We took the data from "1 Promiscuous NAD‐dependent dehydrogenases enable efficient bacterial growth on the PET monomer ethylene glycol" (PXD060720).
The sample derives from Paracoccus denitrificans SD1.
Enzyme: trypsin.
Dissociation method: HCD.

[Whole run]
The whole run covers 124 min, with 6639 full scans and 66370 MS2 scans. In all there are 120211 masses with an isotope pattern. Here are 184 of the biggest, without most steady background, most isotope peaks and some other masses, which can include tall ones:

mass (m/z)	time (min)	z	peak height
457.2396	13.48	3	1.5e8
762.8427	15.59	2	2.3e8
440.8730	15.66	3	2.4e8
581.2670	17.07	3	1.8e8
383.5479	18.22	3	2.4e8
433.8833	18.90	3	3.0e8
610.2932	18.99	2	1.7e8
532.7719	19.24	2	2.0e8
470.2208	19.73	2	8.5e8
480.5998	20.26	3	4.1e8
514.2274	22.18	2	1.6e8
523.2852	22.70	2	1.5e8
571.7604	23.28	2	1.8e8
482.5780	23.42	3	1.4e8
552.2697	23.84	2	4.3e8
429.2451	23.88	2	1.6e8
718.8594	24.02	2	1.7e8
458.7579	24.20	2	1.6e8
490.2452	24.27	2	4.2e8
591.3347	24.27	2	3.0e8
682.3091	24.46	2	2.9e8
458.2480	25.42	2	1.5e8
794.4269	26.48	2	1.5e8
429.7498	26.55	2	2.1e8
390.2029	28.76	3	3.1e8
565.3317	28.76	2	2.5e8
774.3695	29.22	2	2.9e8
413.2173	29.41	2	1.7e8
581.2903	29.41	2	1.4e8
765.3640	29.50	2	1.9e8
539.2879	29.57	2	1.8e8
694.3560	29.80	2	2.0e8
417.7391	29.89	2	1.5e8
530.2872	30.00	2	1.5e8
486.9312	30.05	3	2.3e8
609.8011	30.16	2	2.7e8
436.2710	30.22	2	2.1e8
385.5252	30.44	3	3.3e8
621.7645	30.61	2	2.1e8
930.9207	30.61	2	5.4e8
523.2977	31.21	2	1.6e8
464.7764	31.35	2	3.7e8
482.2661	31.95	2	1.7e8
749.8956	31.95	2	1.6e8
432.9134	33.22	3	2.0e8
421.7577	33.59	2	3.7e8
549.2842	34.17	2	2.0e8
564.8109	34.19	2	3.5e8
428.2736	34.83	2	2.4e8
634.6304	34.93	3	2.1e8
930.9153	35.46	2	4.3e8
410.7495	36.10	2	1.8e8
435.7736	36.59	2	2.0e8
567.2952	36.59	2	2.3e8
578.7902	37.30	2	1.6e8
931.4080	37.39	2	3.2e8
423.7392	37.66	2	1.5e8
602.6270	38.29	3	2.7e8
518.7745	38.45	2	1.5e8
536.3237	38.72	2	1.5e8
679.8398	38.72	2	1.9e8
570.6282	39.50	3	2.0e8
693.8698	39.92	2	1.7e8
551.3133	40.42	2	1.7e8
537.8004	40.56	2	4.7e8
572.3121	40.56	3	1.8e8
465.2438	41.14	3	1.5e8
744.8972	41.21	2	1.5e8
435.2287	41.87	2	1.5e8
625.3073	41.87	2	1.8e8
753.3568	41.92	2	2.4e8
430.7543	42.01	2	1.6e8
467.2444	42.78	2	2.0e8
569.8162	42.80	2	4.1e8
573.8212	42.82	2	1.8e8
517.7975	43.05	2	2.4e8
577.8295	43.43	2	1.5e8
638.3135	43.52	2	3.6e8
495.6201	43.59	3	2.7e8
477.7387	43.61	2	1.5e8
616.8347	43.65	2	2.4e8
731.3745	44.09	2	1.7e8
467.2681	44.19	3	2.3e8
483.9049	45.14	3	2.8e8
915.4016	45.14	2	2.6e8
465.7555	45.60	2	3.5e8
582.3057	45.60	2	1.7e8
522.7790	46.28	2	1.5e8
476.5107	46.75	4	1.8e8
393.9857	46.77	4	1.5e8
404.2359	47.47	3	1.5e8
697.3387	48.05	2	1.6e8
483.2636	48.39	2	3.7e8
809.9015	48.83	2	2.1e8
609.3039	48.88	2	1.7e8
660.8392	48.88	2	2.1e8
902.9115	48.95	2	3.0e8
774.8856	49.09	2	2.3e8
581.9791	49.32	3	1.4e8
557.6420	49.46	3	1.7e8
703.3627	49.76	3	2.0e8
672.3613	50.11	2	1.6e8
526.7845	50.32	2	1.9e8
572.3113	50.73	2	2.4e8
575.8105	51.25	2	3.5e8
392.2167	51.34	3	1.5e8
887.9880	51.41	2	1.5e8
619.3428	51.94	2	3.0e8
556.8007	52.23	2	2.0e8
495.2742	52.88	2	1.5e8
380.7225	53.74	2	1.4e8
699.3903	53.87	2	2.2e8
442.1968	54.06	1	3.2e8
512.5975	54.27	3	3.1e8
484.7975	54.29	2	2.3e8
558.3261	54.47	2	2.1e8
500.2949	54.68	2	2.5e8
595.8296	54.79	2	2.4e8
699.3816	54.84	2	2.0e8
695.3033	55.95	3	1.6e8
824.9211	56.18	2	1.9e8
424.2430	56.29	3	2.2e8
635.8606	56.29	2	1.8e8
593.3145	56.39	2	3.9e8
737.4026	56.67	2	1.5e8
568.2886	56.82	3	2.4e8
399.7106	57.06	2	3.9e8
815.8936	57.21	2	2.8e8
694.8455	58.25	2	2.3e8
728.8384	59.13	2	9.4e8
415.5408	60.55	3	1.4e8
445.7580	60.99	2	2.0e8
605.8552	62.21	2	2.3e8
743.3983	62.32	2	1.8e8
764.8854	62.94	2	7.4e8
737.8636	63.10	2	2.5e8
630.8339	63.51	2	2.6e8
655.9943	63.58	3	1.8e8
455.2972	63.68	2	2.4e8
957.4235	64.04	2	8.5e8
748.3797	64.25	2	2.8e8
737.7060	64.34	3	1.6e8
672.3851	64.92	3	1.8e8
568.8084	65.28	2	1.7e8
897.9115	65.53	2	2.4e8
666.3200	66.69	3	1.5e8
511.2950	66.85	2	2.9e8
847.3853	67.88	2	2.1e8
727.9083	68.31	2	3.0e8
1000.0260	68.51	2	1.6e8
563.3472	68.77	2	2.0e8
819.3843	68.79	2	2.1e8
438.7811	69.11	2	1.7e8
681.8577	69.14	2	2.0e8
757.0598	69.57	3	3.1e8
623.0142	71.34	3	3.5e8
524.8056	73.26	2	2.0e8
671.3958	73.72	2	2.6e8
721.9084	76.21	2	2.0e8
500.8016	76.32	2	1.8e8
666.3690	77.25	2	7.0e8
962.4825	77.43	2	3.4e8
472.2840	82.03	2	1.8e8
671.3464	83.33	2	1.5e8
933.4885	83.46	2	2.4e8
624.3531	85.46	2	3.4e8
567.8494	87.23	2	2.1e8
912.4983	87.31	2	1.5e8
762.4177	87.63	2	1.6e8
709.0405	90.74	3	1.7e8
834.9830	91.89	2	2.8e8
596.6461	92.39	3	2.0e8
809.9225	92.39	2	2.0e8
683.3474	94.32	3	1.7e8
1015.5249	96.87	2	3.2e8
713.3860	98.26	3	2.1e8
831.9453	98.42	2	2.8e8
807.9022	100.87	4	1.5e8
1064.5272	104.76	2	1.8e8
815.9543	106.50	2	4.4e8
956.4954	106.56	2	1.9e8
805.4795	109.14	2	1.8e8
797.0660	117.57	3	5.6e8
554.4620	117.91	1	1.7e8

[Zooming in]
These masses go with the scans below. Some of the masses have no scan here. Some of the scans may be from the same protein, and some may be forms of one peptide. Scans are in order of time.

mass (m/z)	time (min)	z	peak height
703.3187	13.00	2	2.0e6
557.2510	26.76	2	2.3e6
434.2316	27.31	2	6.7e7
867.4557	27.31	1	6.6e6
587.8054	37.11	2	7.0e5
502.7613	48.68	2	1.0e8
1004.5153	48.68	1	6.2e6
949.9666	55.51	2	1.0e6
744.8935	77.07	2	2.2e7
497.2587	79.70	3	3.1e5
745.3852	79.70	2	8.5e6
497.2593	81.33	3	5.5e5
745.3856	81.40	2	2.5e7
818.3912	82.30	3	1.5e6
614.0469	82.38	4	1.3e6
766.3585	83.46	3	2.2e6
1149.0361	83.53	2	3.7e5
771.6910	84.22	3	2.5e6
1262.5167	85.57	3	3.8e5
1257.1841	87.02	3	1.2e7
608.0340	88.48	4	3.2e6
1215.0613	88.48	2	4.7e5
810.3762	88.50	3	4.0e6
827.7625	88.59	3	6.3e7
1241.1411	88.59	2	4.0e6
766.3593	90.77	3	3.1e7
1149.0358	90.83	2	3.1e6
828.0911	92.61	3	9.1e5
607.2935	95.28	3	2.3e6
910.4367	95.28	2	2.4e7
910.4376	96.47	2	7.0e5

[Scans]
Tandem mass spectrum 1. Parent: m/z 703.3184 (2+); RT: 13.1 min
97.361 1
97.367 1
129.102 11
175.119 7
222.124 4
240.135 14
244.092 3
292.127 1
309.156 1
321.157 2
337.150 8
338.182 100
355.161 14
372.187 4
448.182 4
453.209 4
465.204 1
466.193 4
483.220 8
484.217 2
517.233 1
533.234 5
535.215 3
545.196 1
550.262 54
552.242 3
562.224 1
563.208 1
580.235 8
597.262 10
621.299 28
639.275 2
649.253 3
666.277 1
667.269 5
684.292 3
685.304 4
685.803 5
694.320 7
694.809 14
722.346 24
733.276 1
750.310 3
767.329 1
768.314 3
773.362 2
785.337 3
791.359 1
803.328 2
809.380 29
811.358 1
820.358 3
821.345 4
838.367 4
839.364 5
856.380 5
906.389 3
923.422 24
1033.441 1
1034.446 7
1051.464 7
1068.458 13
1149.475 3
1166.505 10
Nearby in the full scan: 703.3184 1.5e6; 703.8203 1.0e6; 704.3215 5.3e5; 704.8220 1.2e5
Top hit: (-17.03)-QKDQNSTAPDYR
Confidence: 0.99
Explained peaks: 338.182 y2, 550.262 y4, 809.380 y7, 621.299 y5, 722.346 y6, 923.422 y8, 355.161 b3, 694.809 prec-NH3²⁺, 240.135 b2, 1068.458 b10, 1166.505 y10, 597.262 b5, 337.150 b3-H2O, 580.235 b5-NH3, 483.220 b4, 694.320 prec-H2O²⁺, 175.119 y1, 1034.446 y9-NH3, 856.380 b8, 667.269 b6-NH3, 533.234 y4-NH3, 453.209 y3, 466.193 b4-NH3, 838.367 b8-H2O, 372.187 KDQ internal, 222.124 b2-H2O, 244.092 DQ internal, 785.337 b7, 684.292 b6, 906.389 y8-NH3, 1149.475 y10-NH3, 768.314 b7-NH3, 321.157 y2-NH3, 465.204 b4-H2O, 666.277 b6-H2O, 767.329 b7-H2O, 517.233 y9-H2O²⁺

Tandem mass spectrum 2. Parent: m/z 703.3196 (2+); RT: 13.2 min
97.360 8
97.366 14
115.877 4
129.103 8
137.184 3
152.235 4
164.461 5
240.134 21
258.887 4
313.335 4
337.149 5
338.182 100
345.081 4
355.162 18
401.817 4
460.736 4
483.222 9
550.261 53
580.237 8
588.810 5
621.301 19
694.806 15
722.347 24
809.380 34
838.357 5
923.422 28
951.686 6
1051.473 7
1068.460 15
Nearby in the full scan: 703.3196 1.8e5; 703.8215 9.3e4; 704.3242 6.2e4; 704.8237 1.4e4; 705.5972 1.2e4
Same precursor as scan 1 and at about the same time. Shared peaks include that scan's b4, b10, y2, y4, y5, y6, y7 and y8.
Top hit: (-17.03)-QKDQNSTAPDYR
Confidence: 0.99
Explained peaks: 338.182 y2, 550.261 y4, 809.380 y7, 923.422 y8, 722.347 y6, 240.134 b2, 621.301 y5, 355.162 b3, 1068.460 b10, 694.806 prec-NH3²⁺, 483.222 b4, 580.237 b5-NH3, 1051.473 y9, 337.149 b3-H2O

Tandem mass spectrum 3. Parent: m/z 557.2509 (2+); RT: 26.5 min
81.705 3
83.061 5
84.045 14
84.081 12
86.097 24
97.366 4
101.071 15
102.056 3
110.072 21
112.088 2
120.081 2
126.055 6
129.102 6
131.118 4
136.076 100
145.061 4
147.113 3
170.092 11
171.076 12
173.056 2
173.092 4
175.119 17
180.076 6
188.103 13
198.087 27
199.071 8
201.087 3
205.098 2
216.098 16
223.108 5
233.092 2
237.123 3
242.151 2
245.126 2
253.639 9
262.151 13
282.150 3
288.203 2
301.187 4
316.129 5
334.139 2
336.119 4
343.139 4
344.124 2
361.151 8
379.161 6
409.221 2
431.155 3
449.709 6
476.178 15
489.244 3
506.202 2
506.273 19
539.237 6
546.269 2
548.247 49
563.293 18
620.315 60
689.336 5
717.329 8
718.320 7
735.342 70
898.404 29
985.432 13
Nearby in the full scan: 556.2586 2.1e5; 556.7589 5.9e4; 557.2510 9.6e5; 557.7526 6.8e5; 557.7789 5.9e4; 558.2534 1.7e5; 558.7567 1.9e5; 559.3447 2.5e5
Top hit: QSYDGGPFSR
Confidence: 0.99
Explained peaks: 136.076 imm. Y, 735.342 y7, 620.315 y6, 548.247 prec-H2O²⁺, 898.404 y8, 198.087 b2-H2O, 506.273 y4, 563.293 y5, 175.119 y1, 216.098 b2, 101.071 a1, 476.178 b4-H2O, 84.045 imm. Q-NH3, 188.103 a2, 262.151 y2, 985.432 y9, 199.071 b2-NH3, 717.329 y7-H2O, 361.151 b3-H2O, 718.320 y7-NH3, 379.161 b3, 449.709 y8²⁺, 336.119 YDG internal, 145.061 DG-CO internal, 282.150 y5²⁺, 489.244 y4-NH3, 409.221 y3, 245.126 y2-NH3, 173.056 DG internal, 120.081 imm. F, 112.088 imm. R-NH3, 546.269 y5-NH3

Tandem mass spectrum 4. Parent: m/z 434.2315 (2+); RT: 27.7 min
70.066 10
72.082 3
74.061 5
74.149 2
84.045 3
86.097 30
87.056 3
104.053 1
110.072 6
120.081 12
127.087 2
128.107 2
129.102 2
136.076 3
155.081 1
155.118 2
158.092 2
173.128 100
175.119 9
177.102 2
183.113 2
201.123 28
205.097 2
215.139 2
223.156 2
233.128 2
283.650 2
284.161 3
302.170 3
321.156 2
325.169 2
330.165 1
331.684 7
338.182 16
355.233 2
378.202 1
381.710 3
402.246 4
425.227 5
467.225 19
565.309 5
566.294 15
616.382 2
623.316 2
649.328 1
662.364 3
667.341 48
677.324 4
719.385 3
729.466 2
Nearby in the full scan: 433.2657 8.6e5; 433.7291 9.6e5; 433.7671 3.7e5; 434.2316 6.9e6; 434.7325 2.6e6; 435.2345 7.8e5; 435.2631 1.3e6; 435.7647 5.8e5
Top hit: SLTVEYR
Confidence: 0.99
Explained peaks: 173.128 a2, 667.341 y5, 86.097 imm. L/I, 201.123 b2, 467.225 y3, 338.182 y2, 566.294 y4, 175.119 y1, 425.227 prec-H2O²⁺, 74.061 imm. T, 284.161 b3-H2O, 84.045 imm. E-H2O, 302.170 b3, 381.710 y6-H2O²⁺, 72.082 imm. V, 136.076 imm. Y, 283.650 y4²⁺, 158.092 y1-NH3, 215.139 LT internal, 325.169 y5-H2O²⁺, 321.156 y2-NH3, 183.113 b2-H2O, 649.328 y5-H2O, 330.165 TVE internal

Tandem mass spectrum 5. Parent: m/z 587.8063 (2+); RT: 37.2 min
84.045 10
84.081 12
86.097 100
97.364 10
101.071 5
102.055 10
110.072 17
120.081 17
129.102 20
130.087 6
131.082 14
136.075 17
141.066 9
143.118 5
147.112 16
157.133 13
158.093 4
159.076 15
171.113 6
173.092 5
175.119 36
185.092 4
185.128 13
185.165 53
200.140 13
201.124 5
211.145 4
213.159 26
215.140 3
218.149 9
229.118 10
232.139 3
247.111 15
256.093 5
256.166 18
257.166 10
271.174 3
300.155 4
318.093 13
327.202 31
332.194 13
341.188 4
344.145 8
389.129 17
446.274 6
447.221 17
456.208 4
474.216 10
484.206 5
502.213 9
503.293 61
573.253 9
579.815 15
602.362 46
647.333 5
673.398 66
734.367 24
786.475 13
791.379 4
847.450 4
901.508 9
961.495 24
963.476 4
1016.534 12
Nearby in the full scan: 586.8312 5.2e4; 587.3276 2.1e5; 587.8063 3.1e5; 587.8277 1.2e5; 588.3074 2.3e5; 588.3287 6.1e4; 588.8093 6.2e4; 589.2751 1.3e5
Top hit: ASDDLAVGGTLR
Confidence: 0.99
Explained peaks: 86.097 imm. L/I, 673.398 y7, 503.293 y5, 602.362 y6, 175.119 y1, 389.129 b4, 159.076 b2, 131.082 a2, 157.133 LA-CO internal, 185.128 LA internal, 786.475 y8, 318.093 SDD internal, 1016.534 y10, 474.216 a5, 229.118 DL internal, 502.213 b5, 141.066 b2-H2O, 901.508 y9, 573.253 b6, 344.145 DDL internal, 446.274 y4, 171.113 AV internal, 143.118 AV-CO internal, 484.206 b5-H2O, 256.093 b3-H2O, 201.124 DL-CO internal, 158.093 y1-NH3, 300.155 DLA internal, 271.174 y2-NH3, 215.140 TL internal

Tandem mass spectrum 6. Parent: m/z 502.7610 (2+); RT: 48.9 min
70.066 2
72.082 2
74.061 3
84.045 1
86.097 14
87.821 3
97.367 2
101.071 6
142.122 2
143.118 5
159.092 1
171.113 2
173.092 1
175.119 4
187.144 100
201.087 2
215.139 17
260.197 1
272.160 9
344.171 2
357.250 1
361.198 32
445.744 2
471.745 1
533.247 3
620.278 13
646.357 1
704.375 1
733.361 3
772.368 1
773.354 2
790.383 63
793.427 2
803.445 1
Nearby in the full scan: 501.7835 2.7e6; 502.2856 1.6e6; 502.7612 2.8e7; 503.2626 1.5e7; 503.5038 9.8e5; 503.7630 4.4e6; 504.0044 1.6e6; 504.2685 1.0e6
Top hit: TIGLSGDWR
Confidence: 0.99
Explained peaks: 187.144 a2, 790.383 y7, 361.198 y2, 215.139 b2, 86.097 imm. L/I, 620.278 y5, 272.160 b3, 143.118 IG-CO internal, 175.119 y1, 733.361 y6, 74.061 a1, 533.247 y4, 171.113 IG internal, 773.354 y7-NH3, 344.171 y2-NH3, 772.368 y7-H2O, 159.092 imm. W

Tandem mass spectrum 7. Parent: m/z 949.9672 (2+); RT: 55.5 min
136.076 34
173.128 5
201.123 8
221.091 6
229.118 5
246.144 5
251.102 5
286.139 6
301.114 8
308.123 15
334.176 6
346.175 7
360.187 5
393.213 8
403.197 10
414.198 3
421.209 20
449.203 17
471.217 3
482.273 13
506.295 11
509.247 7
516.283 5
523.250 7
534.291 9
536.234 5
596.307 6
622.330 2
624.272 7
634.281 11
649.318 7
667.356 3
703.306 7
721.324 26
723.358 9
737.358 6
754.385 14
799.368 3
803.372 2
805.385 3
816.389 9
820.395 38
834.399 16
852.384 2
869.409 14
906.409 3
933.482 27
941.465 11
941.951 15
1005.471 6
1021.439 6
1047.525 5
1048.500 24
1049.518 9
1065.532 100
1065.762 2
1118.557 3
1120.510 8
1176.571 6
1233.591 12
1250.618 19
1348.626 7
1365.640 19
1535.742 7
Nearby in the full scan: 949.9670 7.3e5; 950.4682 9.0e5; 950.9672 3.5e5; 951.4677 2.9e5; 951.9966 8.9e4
Top hit: LSYGLDGQPVDSANHVLN
Confidence: 0.99
Explained peaks: 1065.532 y10, 136.076 imm. Y, 1048.500 y10-NH3, 421.209 b4, 1365.640 y13, 1250.618 y12, 449.203 YGLD internal, 834.399 b8, 308.123 SYG internal, 754.385 y7, 869.409 y8, 482.273 y4, 1233.591 y12-NH3, 506.295 a5, 403.197 b4-H2O, 816.389 b8-H2O, 534.291 b5, 393.213 a4, 301.114 DGQ internal, 201.123 b2, 1348.626 y13-NH3, 649.318 b6, 1535.742 y15, 346.175 b3-H2O, 737.358 y7-NH3, 286.139 GLD internal, 1176.571 y11-NH3, 334.176 YGL internal, 221.091 YG internal, 251.102 SY internal, 516.283 b5-H2O, 173.128 a2, 1047.525 y10-H2O, 246.144 y2, 229.118 y2-NH3, 667.356 y6, 414.198 LDGQ internal, 852.384 y8-NH3

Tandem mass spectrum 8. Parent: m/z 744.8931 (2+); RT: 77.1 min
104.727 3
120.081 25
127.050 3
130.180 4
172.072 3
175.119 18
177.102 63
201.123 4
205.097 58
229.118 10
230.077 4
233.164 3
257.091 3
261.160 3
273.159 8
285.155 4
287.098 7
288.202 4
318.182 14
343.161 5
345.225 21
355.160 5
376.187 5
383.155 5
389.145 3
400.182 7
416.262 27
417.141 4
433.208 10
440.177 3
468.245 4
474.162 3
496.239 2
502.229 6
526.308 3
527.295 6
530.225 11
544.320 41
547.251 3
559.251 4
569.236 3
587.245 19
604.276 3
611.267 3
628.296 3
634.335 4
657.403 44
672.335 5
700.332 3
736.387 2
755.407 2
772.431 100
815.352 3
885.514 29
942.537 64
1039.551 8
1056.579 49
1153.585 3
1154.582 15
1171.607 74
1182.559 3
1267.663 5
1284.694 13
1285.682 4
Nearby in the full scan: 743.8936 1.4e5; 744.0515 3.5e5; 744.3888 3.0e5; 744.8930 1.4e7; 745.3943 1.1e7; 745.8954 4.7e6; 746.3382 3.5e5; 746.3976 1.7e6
Top hit: GFLDNGLDIQAGIR
Confidence: 0.99
Explained peaks: 772.431 y7, 1171.607 y11, 942.537 y9, 177.102 a2, 205.097 b2, 1056.579 y10, 657.403 y6, 544.320 y5, 885.514 y8, 416.262 y4, 120.081 imm. F, 345.225 y3, 587.245 b6-NH3, 175.119 y1, 1154.582 y11-NH3, 318.182 b3, 1284.694 y12, 530.225 b5-NH3, 433.208 b4, 229.118 LD internal, 1039.551 y10-NH3, 400.182 LDNG internal, 287.098 DNG internal, 527.295 y5-NH3, 376.187 FLD internal, 343.161 LDN internal, 1267.663 y12-NH3, 201.123 LD-CO internal, 634.335 y12-NH3²⁺, 285.155 NGL internal, 288.202 y2, 230.077 DN internal, 172.072 NG internal, 233.164 FL-CO internal, 700.332 b7-NH3, 261.160 FL internal, 604.276 b6, 815.352 b8-NH3, 547.251 b5, 755.407 y7-NH3, 736.387 prec-NH3²⁺

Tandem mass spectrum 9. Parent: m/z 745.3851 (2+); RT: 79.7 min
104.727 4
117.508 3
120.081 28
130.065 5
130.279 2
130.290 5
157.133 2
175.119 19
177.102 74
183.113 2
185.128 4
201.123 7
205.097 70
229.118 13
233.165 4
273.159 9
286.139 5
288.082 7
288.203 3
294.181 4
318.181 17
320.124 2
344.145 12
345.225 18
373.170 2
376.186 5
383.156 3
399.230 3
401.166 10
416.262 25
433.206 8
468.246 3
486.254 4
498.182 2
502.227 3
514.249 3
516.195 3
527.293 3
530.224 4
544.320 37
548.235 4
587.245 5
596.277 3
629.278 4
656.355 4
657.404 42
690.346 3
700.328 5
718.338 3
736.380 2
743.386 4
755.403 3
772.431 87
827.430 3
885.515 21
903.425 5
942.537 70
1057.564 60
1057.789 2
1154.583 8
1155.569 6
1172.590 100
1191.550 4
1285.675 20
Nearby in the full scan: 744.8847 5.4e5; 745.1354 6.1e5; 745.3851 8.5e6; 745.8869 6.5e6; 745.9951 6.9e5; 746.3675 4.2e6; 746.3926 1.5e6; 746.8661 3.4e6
Against scan 8, this peptide measures about 0.98 Da heavier. Recurring here: scan 8's y2, y3, y4, y5, y6, y7, y8 and y9. Moved by the same mass: that scan's b5 to 548.235, y10 to 1057.564, y11 to 1172.590, y12 to 1285.675.
Top hit: GFLDN(+0.98)GLDIQAGIR
Confidence: 0.99
Explained peaks: 1172.590 y11, 772.431 y7, 177.102 a2, 942.537 y9, 205.097 b2, 1057.564 y10, 657.404 y6, 544.320 y5, 120.081 imm. F, 416.262 y4, 885.515 y8, 1285.675 y12, 175.119 y1, 345.225 y3, 318.181 b3, 229.118 LD internal, 344.145 LDN(+0.98) internal, 401.166 LDN(+0.98)G internal, 433.206 b4, 1154.583 y11-H2O, 201.123 LD-CO internal, 288.082 DN(+0.98)G internal, 1155.569 y11-NH3, 286.139 N(+0.98)GL internal, 700.328 b7-H2O, 376.186 FLD internal, 587.245 b6-H2O, 530.224 b5-H2O, 548.235 b5, 527.293 y5-NH3, 288.203 y2, 690.346 a7, 718.338 b7, 755.403 y7-NH3, 736.380 prec-H2O²⁺

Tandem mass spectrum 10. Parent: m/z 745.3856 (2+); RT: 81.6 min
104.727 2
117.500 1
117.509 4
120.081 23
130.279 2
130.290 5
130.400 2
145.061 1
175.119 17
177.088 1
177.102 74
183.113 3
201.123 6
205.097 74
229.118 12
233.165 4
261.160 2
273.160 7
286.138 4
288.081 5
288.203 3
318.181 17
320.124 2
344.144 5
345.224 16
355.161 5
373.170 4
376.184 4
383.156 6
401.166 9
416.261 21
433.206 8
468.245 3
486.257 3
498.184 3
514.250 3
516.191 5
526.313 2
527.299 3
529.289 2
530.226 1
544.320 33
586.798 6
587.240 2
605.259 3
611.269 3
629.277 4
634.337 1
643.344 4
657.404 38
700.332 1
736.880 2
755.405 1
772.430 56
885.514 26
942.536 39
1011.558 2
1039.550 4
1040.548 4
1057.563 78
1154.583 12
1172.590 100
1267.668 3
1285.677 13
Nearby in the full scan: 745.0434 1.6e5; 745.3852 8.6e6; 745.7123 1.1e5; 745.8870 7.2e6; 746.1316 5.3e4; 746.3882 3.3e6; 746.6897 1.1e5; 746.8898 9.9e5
Same precursor as scan 9, but 2 min later. The peaks in common include scan 9's y5, y6, y7, y8, y9, y10, y11 and y12.
Top hit: GFLDN(+0.98)GLDIQAGIR
Confidence: 0.99
Explained peaks: 1172.590 y11, 1057.563 y10, 177.102 a2, 205.097 b2, 772.430 y7, 942.536 y9, 657.404 y6, 544.320 y5, 885.514 y8, 120.081 imm. F, 416.261 y4, 318.181 b3, 175.119 y1, 345.224 y3, 1285.677 y12, 229.118 LD internal, 1154.583 y11-H2O, 401.166 LDN(+0.98)G internal, 433.206 b4, 201.123 LD-CO internal, 586.798 y11²⁺, 288.081 DN(+0.98)G internal, 344.144 LDN(+0.98) internal, 233.165 FL-CO internal, 1040.548 y10-H2O 13C, 643.344 y12²⁺, 376.184 FLD internal, 286.138 N(+0.98)GL internal, 1039.550 y10-H2O, 605.259 b6, 527.299 y5-NH3, 288.203 y2, 1267.668 y12-H2O, 261.160 FL internal, 529.289 y10²⁺, 587.240 b6-H2O, 755.405 y7-NH3, 700.332 b7-H2O, 530.226 b5-H2O, 634.337 y12-H2O²⁺

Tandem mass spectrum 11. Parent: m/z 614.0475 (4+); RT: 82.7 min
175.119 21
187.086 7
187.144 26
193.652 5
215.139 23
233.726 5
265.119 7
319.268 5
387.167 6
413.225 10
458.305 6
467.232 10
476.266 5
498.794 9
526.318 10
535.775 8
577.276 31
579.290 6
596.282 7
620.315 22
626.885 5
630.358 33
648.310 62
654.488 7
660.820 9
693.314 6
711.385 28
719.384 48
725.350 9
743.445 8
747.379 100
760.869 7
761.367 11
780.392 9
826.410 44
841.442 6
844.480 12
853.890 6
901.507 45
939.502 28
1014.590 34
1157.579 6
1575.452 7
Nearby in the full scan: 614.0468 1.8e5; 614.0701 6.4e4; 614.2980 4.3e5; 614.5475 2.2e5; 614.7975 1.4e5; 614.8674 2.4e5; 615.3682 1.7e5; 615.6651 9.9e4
Top hit: REFSGAVWAEYSMLDGQLTHR
Confidence: 0.99
Explained peaks: 747.379 b7, 648.310 b6, 719.384 a7, 826.410 y7, 577.276 b5, 711.385 y6, 939.502 y8, 620.315 a6, 175.119 y1, 761.367 y13²⁺ 13C, 413.225 y3, 526.318 y4, 467.232 b8²⁺, 660.820 y11²⁺, 725.350 y12²⁺, 535.775 y9²⁺, 760.869 y13²⁺, 853.890 y14²⁺, 387.167 WAE internal, 1157.579 y10, 579.290 y10²⁺
Further peaks fit a co-eluting peptide: TLLGTIGDAIVR (2+, m/z 614.87): 215.139 b2, 458.305 y4, 630.358 y6, 743.445 y7, 901.507 y9, 1014.590 y10

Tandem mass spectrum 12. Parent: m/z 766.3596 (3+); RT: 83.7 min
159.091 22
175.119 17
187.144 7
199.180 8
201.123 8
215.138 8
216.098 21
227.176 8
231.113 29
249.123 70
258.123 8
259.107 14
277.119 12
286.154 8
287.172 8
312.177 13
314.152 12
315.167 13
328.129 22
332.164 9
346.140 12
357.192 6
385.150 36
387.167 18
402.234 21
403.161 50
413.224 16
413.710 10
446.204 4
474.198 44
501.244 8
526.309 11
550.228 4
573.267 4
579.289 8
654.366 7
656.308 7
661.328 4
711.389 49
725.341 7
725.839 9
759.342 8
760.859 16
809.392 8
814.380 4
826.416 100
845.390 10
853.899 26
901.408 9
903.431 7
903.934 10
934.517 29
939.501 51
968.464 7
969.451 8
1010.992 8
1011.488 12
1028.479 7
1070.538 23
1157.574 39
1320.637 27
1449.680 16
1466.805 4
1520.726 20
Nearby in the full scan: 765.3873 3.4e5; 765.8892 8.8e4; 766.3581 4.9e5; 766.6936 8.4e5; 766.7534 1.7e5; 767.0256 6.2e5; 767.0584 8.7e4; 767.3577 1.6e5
Relative to scan 11, the neutral mass is about 156.10 Da lighter. Recurring here: scan 11's y6, y7, y8, y10, y10²⁺, y12²⁺, y13²⁺ and y14²⁺.
Top hit: EFSGAVWAEYSMLDGQLTHR
Confidence: 0.99
Explained peaks: 826.416 y7, 249.123 a2, 939.501 y8, 403.161 b4-H2O, 711.389 y6, 474.198 b5-H2O, 1157.574 y10, 1320.637 y11, 853.899 y14²⁺, 1070.538 y9, 159.091 imm. W, 216.098 SGA internal, 1520.726 y13, 387.167 WAE internal, 175.119 y1, 413.224 y3, 1449.680 y12, 760.859 y13²⁺, 259.107 b2-H2O, 315.167 SGAV internal, 312.177 y2, 314.152 SML-H2O internal, 346.140 b3-H2O, 277.119 b2, 1011.488 y18²⁺ 13C, 526.309 y4, 845.390 y14-NH3²⁺, 413.710 y7²⁺, 903.934 y15²⁺ 13C, 725.839 y12²⁺ 13C, 332.164 SML internal, 258.123 WA internal, 579.289 y10²⁺, 809.392 y7-NH3, 215.138 LT internal, 286.154 VW internal, 1010.992 y18²⁺, 759.342 b7-H2O, 725.341 y12²⁺, 187.144 LT-CO internal, 654.366 y5, 903.431 y15²⁺, 357.192 AVW internal, 550.228 WAEY internal, 573.267 b6-H2O

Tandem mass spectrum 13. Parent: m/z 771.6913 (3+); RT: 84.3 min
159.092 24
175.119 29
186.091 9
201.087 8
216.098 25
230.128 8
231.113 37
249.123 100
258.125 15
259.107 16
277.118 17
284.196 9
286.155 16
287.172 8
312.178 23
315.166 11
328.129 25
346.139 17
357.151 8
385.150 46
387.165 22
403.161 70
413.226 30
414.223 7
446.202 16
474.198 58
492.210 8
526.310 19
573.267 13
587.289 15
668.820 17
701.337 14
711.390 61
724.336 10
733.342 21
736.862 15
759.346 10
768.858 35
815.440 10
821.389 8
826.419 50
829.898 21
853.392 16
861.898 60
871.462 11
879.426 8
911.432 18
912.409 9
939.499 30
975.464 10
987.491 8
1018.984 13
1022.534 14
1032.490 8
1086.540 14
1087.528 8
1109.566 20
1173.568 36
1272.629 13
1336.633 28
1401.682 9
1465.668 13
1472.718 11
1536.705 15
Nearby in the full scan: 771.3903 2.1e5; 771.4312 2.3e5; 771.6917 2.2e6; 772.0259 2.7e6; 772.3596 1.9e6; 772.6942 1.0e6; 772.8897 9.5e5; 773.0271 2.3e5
Relative to scan 12, this peptide measures about 16.00 Da heavier. The peaks in common include that scan's b2, y1, y2, y3, y4, y6, y7 and y8. Shifted by that mass, divided by the ion's charge: that scan's y9 to 1086.540, y10 to 1173.568, y10²⁺ to 587.289, y11 to 1336.633, y12 to 1465.668.
Top hit: EFSGAVWAEYSM(+15.99)LDGQLTHR
Confidence: 0.99
Explained peaks: 249.123 a2, 403.161 b4-H2O, 711.390 y6, 861.898 y14²⁺, 474.198 b5-H2O, 826.419 y7, 1173.568 y10, 768.858 y13²⁺, 413.226 y3, 939.499 y8, 175.119 y1, 1336.633 y11, 216.098 SGA internal, 159.092 imm. W, 312.178 y2, 387.165 WAE internal, 829.898 y14-CH4SO²⁺, 733.342 y12²⁺, 1109.566 y10-CH4SO, 526.310 y4, 911.432 y15²⁺, 668.820 y11²⁺, 277.118 b2, 346.139 b3-H2O, 259.107 b2-H2O, 286.155 VW internal, 853.392 y14-NH3²⁺, 736.862 y13-CH4SO²⁺, 1536.705 y13, 258.125 WA internal, 587.289 y10²⁺, 1022.534 y9-CH4SO, 1086.540 y9, 701.337 y12-CH4SO²⁺, 1465.668 y12, 1018.984 y18²⁺, 573.267 b6-H2O, 1272.629 y11-CH4SO, 315.166 SGAV internal, 1472.718 y13-CH4SO, 759.346 b7-H2O, 975.464 y17²⁺, 724.336 y12-H2O²⁺, 1401.682 y12-CH4SO, 492.210 b5, 230.128 WA-CO internal, 201.087 AE internal

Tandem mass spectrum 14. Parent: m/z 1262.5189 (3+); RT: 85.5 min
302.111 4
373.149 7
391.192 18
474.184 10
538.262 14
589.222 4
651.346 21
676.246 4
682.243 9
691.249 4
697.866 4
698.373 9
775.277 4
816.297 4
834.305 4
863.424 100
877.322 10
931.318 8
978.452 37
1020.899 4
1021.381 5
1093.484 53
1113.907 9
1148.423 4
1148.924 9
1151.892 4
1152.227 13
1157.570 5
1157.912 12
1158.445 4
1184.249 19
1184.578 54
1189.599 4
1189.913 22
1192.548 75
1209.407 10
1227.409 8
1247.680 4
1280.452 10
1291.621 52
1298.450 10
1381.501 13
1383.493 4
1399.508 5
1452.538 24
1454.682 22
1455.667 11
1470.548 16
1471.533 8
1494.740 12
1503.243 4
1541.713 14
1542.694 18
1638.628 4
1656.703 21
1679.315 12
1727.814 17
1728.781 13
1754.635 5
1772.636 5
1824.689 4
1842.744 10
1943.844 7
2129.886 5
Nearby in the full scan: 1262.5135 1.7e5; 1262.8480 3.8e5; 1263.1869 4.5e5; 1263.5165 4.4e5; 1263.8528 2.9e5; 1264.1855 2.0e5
Top hit: W(+15.99)SDEHYDYDATAWDATDADSYVVDDPDLFSER
Confidence: 0.70
Explained peaks: 863.424 y7, 1192.548 y10, 1093.484 y9, 1291.621 y11, 978.452 y8, 1452.538 b12-H2O, 1454.682 y12, 651.346 y5, 391.192 y3, 1470.548 b12, 538.262 y4, 1541.713 y13, 1381.501 b11-H2O, 1298.450 b10, 1280.452 b10-H2O, 877.322 b14-H2O²⁺, 1209.407 b9-H2O, 1113.907 b19-H2O²⁺, 931.318 b7-H2O, 1943.844 y17, 373.149 AWD internal, 1399.508 b11, 1824.689 b15-H2O, 302.111 WD internal, 691.249 b11-H2O²⁺, 1638.628 b13-H2O, 816.297 b6-H2O, 834.305 b6

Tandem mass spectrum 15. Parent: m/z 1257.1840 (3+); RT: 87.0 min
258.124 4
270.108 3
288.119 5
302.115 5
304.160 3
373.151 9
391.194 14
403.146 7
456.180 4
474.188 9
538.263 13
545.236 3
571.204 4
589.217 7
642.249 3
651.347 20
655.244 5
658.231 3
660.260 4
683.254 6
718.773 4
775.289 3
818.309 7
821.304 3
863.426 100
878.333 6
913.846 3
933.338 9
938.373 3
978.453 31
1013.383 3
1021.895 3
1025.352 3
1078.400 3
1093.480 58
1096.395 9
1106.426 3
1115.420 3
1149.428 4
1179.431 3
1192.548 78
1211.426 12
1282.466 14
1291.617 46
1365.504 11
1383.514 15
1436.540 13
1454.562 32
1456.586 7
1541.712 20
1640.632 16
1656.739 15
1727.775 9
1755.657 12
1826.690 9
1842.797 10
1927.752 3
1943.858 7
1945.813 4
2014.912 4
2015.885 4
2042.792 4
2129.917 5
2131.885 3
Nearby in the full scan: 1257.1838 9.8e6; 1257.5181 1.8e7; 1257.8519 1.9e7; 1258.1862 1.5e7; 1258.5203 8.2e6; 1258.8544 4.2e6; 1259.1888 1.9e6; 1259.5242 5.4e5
Top hit: WSDEHYDYDATAWDATDADSYVVDDPDLFSER
Confidence: 0.98
Explained peaks: 863.426 y7, 1192.548 y10, 1093.480 y9, 1291.617 y11, 1454.562 b12, 978.453 y8, 651.347 y5, 1541.712 y13, 1640.632 b13, 1656.739 y14, 1383.514 b11, 1282.466 b10, 391.194 y3, 1436.540 b12-H2O, 538.263 y4, 1755.657 b14, 1211.426 b9, 1365.504 b11-H2O, 1842.797 y16, 1096.395 b8, 933.338 b7, 373.151 AWD internal, 1727.775 y15, 1826.690 b15, 818.309 b6, 1943.858 y17, 403.146 DATD internal, 683.254 b11-H2O²⁺, 878.333 b14²⁺, 302.115 WD internal, 2129.917 y19, 655.244 b5, 288.119 DAT internal, 1149.428 b20-H2O²⁺, 258.124 AW internal, 718.773 b12-H2O²⁺, 913.846 b15²⁺, 270.108 DAT-H2O internal, 1927.752 b16, 1021.895 b17²⁺, 1078.400 b8-H2O, 304.160 y2

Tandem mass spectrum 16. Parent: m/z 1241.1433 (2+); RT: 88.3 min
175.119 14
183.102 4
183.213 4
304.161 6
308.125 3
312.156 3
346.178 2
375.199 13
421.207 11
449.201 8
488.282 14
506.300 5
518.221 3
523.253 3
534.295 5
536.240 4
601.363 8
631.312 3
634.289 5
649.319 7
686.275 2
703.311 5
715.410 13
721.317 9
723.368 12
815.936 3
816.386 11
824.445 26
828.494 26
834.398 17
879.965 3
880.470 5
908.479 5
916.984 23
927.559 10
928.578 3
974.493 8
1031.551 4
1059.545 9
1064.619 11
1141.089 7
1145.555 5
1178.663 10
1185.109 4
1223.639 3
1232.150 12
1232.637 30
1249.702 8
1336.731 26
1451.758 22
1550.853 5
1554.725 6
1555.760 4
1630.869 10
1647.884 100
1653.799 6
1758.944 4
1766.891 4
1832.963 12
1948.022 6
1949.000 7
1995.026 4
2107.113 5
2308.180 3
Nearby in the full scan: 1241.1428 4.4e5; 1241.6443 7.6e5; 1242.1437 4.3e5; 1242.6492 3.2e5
Against scan 7, this peptide measures about 582.35 Da heavier. The peaks in common include that scan's b4, b5, b6 and b8. Shifted by that mass: that scan's y2 to 828.494 (y7 here), y4 to 1064.619 (y9 here), y6 to 1249.702 (y11 here), y7 to 1336.731 (y12 here), y8 to 1451.758 (y13 here).
Top hit: LSYGLDGQPVDSANHVLNLLAER
Confidence: 0.99
Explained peaks: 1647.884 y15, 1232.637 prec-NH3²⁺, 1336.731 y12, 828.494 y7, 824.445 y15²⁺, 916.984 y17²⁺, 1451.758 y13, 834.398 b8, 175.119 y1, 488.282 y4, 715.410 y6, 375.199 y3, 1832.963 y17, 1232.150 prec-H2O²⁺, 1064.619 y9, 421.207 b4, 816.386 b8-H2O, 1178.663 y10, 1630.869 y15-NH3, 927.559 y8, 1059.545 y20²⁺, 1249.702 y11, 449.201 YGLD internal, 601.363 y5, 974.493 y18²⁺, 1141.089 y21²⁺, 649.319 b6, 304.161 y2, 1554.725 b15, 1653.799 b16, 1550.853 y14, 908.479 y17-NH3²⁺, 506.300 a5, 880.470 y16-NH3²⁺ 13C, 1145.555 b11, 534.295 b5, 2107.113 b20, 1766.891 b17, 308.125 SYG internal, 879.965 y16-NH3²⁺, 312.156 PVD internal, 815.936 y15-NH3²⁺, 631.312 b6-H2O, 346.178 b3-H2O

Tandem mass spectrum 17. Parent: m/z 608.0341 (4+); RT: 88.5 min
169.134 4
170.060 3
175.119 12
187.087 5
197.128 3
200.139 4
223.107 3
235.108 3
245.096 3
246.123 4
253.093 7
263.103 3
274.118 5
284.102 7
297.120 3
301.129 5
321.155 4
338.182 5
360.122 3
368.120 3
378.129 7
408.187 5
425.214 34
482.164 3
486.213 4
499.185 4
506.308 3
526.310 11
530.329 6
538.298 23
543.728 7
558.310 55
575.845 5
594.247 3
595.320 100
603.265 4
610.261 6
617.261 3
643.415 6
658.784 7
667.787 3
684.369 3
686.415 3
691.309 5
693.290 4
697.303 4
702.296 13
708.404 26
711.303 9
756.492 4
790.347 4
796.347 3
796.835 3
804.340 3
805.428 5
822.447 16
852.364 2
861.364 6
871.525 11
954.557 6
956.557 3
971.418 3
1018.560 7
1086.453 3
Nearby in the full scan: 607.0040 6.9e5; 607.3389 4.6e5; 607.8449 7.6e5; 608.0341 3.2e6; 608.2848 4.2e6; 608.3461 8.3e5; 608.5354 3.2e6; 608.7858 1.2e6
Top hit: HDDNKVFDDFTSWNLGLSYR
Confidence: 0.99
Explained peaks: 595.320 y5, 425.214 y3, 708.404 y6, 538.298 y4, 822.447 y7, 702.296 b12-H2O²⁺, 175.119 y1, 711.303 b12²⁺, 253.093 b2, 378.129 FDD internal, 543.728 b9²⁺, 658.784 b11-H2O²⁺, 610.261 b5, 861.364 b14²⁺, 338.182 y2, 301.129 WN internal, 408.187 y3-NH3, 274.118 SW internal, 691.309 b6-H2O, 321.155 y2-NH3, 486.213 b8²⁺, 246.123 SW-CO internal, 667.787 b11²⁺, 368.120 b3, 263.103 FD internal, 297.120 b5-NH3²⁺, 482.164 b4, 1086.453 b9, 617.261 b10²⁺, 235.108 FD-CO internal, 971.418 b8, 804.340 b13²⁺, 852.364 b14-H2O²⁺

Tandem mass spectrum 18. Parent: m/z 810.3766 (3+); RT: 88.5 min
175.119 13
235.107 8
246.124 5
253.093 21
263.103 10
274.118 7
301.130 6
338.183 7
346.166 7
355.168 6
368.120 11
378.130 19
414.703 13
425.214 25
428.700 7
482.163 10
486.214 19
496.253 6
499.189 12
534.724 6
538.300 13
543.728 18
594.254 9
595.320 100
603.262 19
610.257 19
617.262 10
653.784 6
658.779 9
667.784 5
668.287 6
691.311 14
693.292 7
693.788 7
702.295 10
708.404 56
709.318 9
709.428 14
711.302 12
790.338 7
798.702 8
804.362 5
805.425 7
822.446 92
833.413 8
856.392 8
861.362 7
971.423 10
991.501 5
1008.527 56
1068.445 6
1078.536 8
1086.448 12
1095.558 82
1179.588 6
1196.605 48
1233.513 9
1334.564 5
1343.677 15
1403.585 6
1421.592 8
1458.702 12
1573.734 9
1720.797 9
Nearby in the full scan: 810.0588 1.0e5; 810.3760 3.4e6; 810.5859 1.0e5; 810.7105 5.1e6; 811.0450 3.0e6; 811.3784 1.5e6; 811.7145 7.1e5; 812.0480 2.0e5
The same neutral mass as scan 17, in a different charge state and at about the same time. Shared peaks include that scan's b14²⁺, y1, y2, y3, y4, y5, y6 and y7.
Top hit: HDDNKVFDDFTSWNLGLSYR
Confidence: 0.99
Explained peaks: 595.320 y5, 822.446 y7, 1095.558 y9, 1008.527 y8, 708.404 y6, 1196.605 y10, 425.214 y3, 253.093 b2, 486.214 b8²⁺, 610.257 b5, 378.130 FDD internal, 543.728 b9²⁺, 1343.677 y11, 691.311 b6-H2O, 538.300 y4, 175.119 y1, 1458.702 y12, 1086.448 b9, 711.302 b12²⁺, 368.120 b3, 702.295 b12-H2O²⁺, 971.423 b8, 263.103 FD internal, 617.262 b10²⁺, 482.163 b4, 1573.734 y13, 658.779 b11-H2O²⁺, 1233.513 b10, 1720.797 y14, 856.392 b7, 235.107 FD-CO internal, 1078.536 y9-NH3, 1421.592 b12, 428.700 b7²⁺, 861.362 b14²⁺, 805.425 y7-NH3, 338.183 y2, 274.118 SW internal, 1179.588 y10-NH3, 534.724 b9-H2O²⁺, 496.253 y8-NH3²⁺, 301.130 WN internal, 1068.445 b9-H2O, 355.168 b6²⁺, 1403.585 b12-H2O, 668.287 b11²⁺ 13C, 991.501 y8-NH3, 1334.564 b11, 246.124 SW-CO internal, 667.784 b11²⁺

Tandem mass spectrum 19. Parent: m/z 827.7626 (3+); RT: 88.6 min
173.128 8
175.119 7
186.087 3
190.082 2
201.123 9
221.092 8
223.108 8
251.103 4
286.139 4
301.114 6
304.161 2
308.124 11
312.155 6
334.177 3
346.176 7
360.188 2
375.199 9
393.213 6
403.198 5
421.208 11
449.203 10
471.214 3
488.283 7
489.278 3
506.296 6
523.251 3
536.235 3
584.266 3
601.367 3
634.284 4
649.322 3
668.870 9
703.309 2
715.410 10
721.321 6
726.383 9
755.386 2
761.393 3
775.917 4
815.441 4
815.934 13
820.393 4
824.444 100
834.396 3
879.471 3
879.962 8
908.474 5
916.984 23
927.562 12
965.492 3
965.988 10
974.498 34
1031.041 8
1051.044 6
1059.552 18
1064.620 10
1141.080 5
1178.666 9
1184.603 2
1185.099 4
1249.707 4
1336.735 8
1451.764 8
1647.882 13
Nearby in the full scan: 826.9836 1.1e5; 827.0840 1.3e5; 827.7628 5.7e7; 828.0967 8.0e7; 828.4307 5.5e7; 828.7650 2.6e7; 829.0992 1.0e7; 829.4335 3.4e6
The same neutral mass as scan 16, at another charge and at about the same time. Recurring here: scan 16's y12, y13, y15, y15²⁺, y17²⁺, y18²⁺, y20²⁺ and y21²⁺.
Top hit: LSYGLDGQPVDSANHVLNLLAER
Confidence: 0.99
Explained peaks: 824.444 y15²⁺, 974.498 y18²⁺, 916.984 y17²⁺, 1059.552 y20²⁺, 1647.882 y15, 815.934 y15-NH3²⁺, 927.562 y8, 421.208 b4, 308.124 SYG internal, 965.988 y18-NH3²⁺, 449.203 YGLD internal, 715.410 y6, 1064.620 y9, 375.199 y3, 668.870 y12²⁺, 201.123 b2, 1178.666 y10, 726.383 y13²⁺, 1031.041 y19²⁺, 879.962 y16-NH3²⁺, 1336.735 y12, 1451.764 y13, 173.128 a2, 223.108 SY-CO internal, 221.092 YG internal, 488.283 y4, 175.119 y1, 346.176 b3-H2O, 1051.044 y20-NH3²⁺, 312.155 PVD internal, 393.213 a4, 301.114 DGQ internal, 403.198 b4-H2O, 1141.080 y21²⁺, 908.474 y17-NH3²⁺, 815.441 y15-H2O²⁺, 1185.099 y22²⁺ 13C, 1249.707 y11, 251.103 SY internal, 286.139 GLD internal, 775.917 y14²⁺, 879.471 y16-H2O²⁺, 601.367 y5, 334.177 YGL internal, 649.322 b6, 834.396 b8, 965.492 y18-H2O²⁺, 584.266 PVDSAN internal, 186.087 GQ internal, 1184.603 y22²⁺, 304.161 y2

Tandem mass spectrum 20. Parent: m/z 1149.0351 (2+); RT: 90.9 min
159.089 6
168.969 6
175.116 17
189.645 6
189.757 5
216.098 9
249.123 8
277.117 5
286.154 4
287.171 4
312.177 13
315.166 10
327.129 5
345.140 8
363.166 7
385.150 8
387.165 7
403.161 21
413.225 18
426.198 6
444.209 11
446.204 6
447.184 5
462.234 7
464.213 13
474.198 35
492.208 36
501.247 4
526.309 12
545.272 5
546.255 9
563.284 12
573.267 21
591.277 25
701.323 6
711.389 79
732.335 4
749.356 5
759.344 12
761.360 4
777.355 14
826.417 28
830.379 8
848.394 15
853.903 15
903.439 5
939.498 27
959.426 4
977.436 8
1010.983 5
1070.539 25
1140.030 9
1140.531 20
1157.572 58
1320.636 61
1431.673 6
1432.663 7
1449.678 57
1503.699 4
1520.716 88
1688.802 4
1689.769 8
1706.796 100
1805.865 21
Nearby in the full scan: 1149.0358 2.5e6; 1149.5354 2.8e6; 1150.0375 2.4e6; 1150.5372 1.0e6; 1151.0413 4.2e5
The same neutral mass as scan 12, in a different charge state, but 7 min later. Shared peaks include scan 12's y9, y10, y11, y12, y13, y14²⁺, y15²⁺ and y18²⁺.
Top hit: EFSGAVWAEYSMLDGQLTHR
Confidence: 0.99
Explained peaks: 1706.796 y14, 1520.716 y13, 711.389 y6, 1320.636 y11, 1157.572 y10, 1449.678 y12, 492.208 b5, 474.198 b5-H2O, 826.417 y7, 939.498 y8, 591.277 b6, 1070.539 y9, 573.267 b6-H2O, 403.161 b4-H2O, 1805.865 y15, 1140.531 prec-NH3²⁺, 413.225 y3, 175.116 y1, 853.903 y14²⁺, 848.394 b8, 777.355 b7, 312.177 y2, 464.213 a5, 563.284 a6, 759.344 b7-H2O, 526.309 y4, 315.166 SGAV internal, 216.098 SGA internal, 1140.030 prec-H2O²⁺, 249.123 a2, 977.436 b9, 830.379 b8-H2O, 1689.769 y14-NH3, 387.165 WAE internal, 1432.663 y12-NH3, 363.166 FSGA internal, 159.089 imm. W, 1431.673 y12-H2O, 903.439 y15²⁺, 277.117 b2, 749.356 a7, 1010.983 y18²⁺, 286.154 VW internal, 959.426 b9-H2O, 1503.699 y13-NH3

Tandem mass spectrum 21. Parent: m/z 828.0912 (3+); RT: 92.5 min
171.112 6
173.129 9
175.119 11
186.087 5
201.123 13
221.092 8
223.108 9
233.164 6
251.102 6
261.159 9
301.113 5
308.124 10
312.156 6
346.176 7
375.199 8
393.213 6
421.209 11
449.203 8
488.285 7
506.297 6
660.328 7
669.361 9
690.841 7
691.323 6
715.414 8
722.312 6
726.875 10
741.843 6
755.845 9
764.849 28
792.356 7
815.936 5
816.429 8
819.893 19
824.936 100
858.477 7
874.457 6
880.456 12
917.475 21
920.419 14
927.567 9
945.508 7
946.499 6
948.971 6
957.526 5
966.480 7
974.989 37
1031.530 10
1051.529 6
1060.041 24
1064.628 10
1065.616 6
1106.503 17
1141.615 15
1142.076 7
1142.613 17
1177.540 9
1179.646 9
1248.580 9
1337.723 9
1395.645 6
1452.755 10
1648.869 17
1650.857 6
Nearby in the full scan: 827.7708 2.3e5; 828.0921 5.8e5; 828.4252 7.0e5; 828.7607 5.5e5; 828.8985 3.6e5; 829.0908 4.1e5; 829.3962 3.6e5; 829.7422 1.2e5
Relative to scan 16, this peptide measures about 0.98 Da heavier. Recurring here: that scan's b4, y1, y3, y4, y6, y8 and y9. Shifted by that mass, divided by the ion's charge: scan 16's y10 to 1179.646, y12 to 1337.723, y13 to 1452.755, y15 to 1648.869, y15²⁺ to 824.936.
Top hit: LSYGLDGQPVDSAN(+0.98)HVLNLLAER
Confidence: 0.98
Explained peaks: 824.936 y15²⁺, 974.989 y18²⁺, 1060.041 y20²⁺, 917.475 y17²⁺, 1648.869 y15, 201.123 b2, 880.456 y16-NH3²⁺, 421.209 b4, 175.119 y1, 308.124 SYG internal, 1031.530 y19²⁺, 1064.628 y9, 1452.755 y13, 726.875 y13²⁺, 669.361 y12²⁺, 1179.646 y10, 223.108 SY-CO internal, 927.567 y8, 173.129 a2, 1337.723 y12, 715.414 y6, 375.199 y3, 816.429 y15-NH3²⁺, 449.203 YGLD internal, 221.092 YG internal, 966.480 y18-NH3²⁺, 346.176 b3-H2O, 488.285 y4, 312.156 PVD internal, 1051.529 y20-NH3²⁺, 251.102 SY internal, 171.112 GL internal, 393.213 a4, 815.936 y15-H2O²⁺, 186.087 GQ internal, 301.113 DGQ internal

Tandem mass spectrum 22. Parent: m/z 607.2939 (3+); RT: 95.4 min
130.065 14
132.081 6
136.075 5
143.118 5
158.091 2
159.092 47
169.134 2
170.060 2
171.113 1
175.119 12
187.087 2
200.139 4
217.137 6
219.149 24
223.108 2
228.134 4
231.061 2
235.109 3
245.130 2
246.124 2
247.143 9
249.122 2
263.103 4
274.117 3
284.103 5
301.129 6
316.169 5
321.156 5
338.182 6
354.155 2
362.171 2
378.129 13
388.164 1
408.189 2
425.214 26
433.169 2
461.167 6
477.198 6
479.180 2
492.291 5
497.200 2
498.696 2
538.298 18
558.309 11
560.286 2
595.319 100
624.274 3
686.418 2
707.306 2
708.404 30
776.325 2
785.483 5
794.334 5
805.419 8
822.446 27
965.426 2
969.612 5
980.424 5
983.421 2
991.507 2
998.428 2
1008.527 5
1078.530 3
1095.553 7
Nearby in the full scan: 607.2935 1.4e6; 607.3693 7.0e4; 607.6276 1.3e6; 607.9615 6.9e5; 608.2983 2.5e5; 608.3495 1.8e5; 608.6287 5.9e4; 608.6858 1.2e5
Relative to scan 17, the neutral mass is about 609.25 Da lighter. The peaks in common include that scan's y1, y2, y3, y4, y5, y6 and y7. Moved by the same mass: scan 17's b8 to 362.171 (b3 here), b9 to 477.198 (b4 here).
Top hit: VFDDFTSWNLGLSYR
Confidence: 0.99
Explained peaks: 595.319 y5, 159.092 imm. W, 708.404 y6, 822.446 y7, 425.214 y3, 219.149 a2, 538.298 y4, 378.129 FDD internal, 175.119 y1, 247.143 b2, 805.419 y7-NH3, 1095.553 y9, 477.198 b4, 301.129 WN internal, 338.182 y2, 321.156 y2-NH3, 1008.527 y8, 794.334 b7-H2O, 136.075 imm. Y, 980.424 b8-H2O, 143.118 LG-CO internal, 200.139 NL-CO internal, 263.103 FD internal, 228.134 NL internal, 274.117 SW internal, 235.109 FD-CO internal, 1078.530 y9-NH3, 246.124 SW-CO internal, 707.306 b6-H2O, 408.189 y3-NH3, 991.507 y8-NH3, 479.180 DDFT internal, 362.171 b3, 249.122 FT internal, 231.061 DD internal, 158.091 y1-NH3, 998.428 b8, 388.164 SWN internal, 171.113 LG internal

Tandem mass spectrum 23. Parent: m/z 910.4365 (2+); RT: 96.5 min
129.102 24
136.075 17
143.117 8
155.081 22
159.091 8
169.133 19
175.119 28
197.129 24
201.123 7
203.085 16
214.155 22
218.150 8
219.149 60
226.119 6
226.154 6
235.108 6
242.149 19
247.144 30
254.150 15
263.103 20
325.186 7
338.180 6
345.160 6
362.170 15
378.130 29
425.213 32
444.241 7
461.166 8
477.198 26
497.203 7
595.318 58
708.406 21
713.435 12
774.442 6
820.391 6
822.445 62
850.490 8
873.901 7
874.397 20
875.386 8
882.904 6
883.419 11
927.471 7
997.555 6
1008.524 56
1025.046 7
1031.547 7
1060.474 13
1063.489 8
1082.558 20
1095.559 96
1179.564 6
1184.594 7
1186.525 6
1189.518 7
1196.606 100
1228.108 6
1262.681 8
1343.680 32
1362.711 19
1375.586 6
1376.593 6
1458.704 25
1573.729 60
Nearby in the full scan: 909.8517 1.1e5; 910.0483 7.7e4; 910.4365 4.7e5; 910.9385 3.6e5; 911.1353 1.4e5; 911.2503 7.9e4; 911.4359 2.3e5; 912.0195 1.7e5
The same neutral mass as scan 22, in a different charge state. Recurring here: scan 22's y1, y2, y3, y5, y6, y7, y8 and y9.
Top hit: VFDDFTSWNLGLSYR
Confidence: 0.99
Explained peaks: 1196.606 y10, 1095.559 y9, 822.445 y7, 1573.729 y13, 219.149 a2, 595.318 y5, 1008.524 y8, 425.213 y3, 1343.680 y11, 247.144 b2, 378.130 FDD internal, 175.119 y1, 477.198 b4, 1458.704 y12, 708.406 y6, 263.103 FD internal, 136.075 imm. Y, 362.170 b3, 159.091 imm. W, 201.123 LS internal, 338.180 y2, 235.108 FD-CO internal

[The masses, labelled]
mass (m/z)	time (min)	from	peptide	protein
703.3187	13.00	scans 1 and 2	(-17.03)-QKDQNSTAPDYR	TonB-dependent receptor (A1B1S5)
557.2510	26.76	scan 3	QSYDGGPFSR	TonB-dependent receptor (A1B1S5)
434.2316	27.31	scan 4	SLTVEYR	TonB-dependent receptor (A1B1S5)
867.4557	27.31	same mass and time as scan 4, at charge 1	SLTVEYR	TonB-dependent receptor (A1B1S5)
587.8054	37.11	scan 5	ASDDLAVGGTLR	TonB-dependent receptor (A1B1S5)
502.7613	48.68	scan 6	TIGLSGDWR	TonB-dependent receptor (A1B1S5)
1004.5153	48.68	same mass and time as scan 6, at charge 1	TIGLSGDWR	TonB-dependent receptor (A1B1S5)
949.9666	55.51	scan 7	LSYGLDGQPVDSANHVLN	TonB-dependent receptor (A1B1S5)
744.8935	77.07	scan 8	GFLDNGLDIQAGIR	TonB-dependent receptor (A1B1S5)
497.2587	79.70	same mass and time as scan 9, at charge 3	GFLDN(+0.98)GLDIQAGIR	TonB-dependent receptor (A1B1S5)
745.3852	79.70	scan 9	GFLDN(+0.98)GLDIQAGIR	TonB-dependent receptor (A1B1S5)
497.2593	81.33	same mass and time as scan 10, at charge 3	GFLDN(+0.98)GLDIQAGIR	TonB-dependent receptor (A1B1S5)
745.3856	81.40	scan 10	GFLDN(+0.98)GLDIQAGIR	TonB-dependent receptor (A1B1S5)
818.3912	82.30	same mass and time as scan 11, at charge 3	REFSGAVWAEYSMLDGQLTHR	TonB-dependent receptor (A1B1S5)
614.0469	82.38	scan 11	REFSGAVWAEYSMLDGQLTHR	TonB-dependent receptor (A1B1S5)
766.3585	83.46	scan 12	EFSGAVWAEYSMLDGQLTHR	TonB-dependent receptor (A1B1S5)
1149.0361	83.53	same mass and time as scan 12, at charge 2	EFSGAVWAEYSMLDGQLTHR	TonB-dependent receptor (A1B1S5)
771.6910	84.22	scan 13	EFSGAVWAEYSM(+15.99)LDGQLTHR	TonB-dependent receptor (A1B1S5)
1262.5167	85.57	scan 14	W(+15.99)SDEHYDYDATAWDATDADSYVVDDPDLFSER (uncertain)	TonB-dependent receptor (A1B1S5), if the peptide is right
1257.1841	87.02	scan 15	WSDEHYDYDATAWDATDADSYVVDDPDLFSER	TonB-dependent receptor (A1B1S5)
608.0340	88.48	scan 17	HDDNKVFDDFTSWNLGLSYR	TonB-dependent receptor (A1B1S5)
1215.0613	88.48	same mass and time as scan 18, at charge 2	HDDNKVFDDFTSWNLGLSYR	TonB-dependent receptor (A1B1S5)
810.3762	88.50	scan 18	HDDNKVFDDFTSWNLGLSYR	TonB-dependent receptor (A1B1S5)
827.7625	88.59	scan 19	LSYGLDGQPVDSANHVLNLLAER	TonB-dependent receptor (A1B1S5)
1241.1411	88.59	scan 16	LSYGLDGQPVDSANHVLNLLAER	TonB-dependent receptor (A1B1S5)
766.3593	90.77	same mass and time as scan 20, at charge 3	EFSGAVWAEYSMLDGQLTHR	TonB-dependent receptor (A1B1S5)
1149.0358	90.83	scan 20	EFSGAVWAEYSMLDGQLTHR	TonB-dependent receptor (A1B1S5)
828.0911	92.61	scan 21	LSYGLDGQPVDSAN(+0.98)HVLNLLAER	TonB-dependent receptor (A1B1S5)
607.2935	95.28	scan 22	VFDDFTSWNLGLSYR	TonB-dependent receptor (A1B1S5)
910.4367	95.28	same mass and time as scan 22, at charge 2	VFDDFTSWNLGLSYR	TonB-dependent receptor (A1B1S5)
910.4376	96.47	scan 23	VFDDFTSWNLGLSYR	TonB-dependent receptor (A1B1S5)

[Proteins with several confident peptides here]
- Scans 1, 2, 3, 4, 5, 6, 7, 8, 9, 10, 11, 12, 13, 15, 16, 17, 18, 19, 20, 21, 22 and 23: 13 peptides of TonB-dependent receptor (Pden_1368, A1B1S5). These scans cover residues 216-289, 299-308, 318-352 and 357-397 of its 627 residues. Scan 14 may belong here too.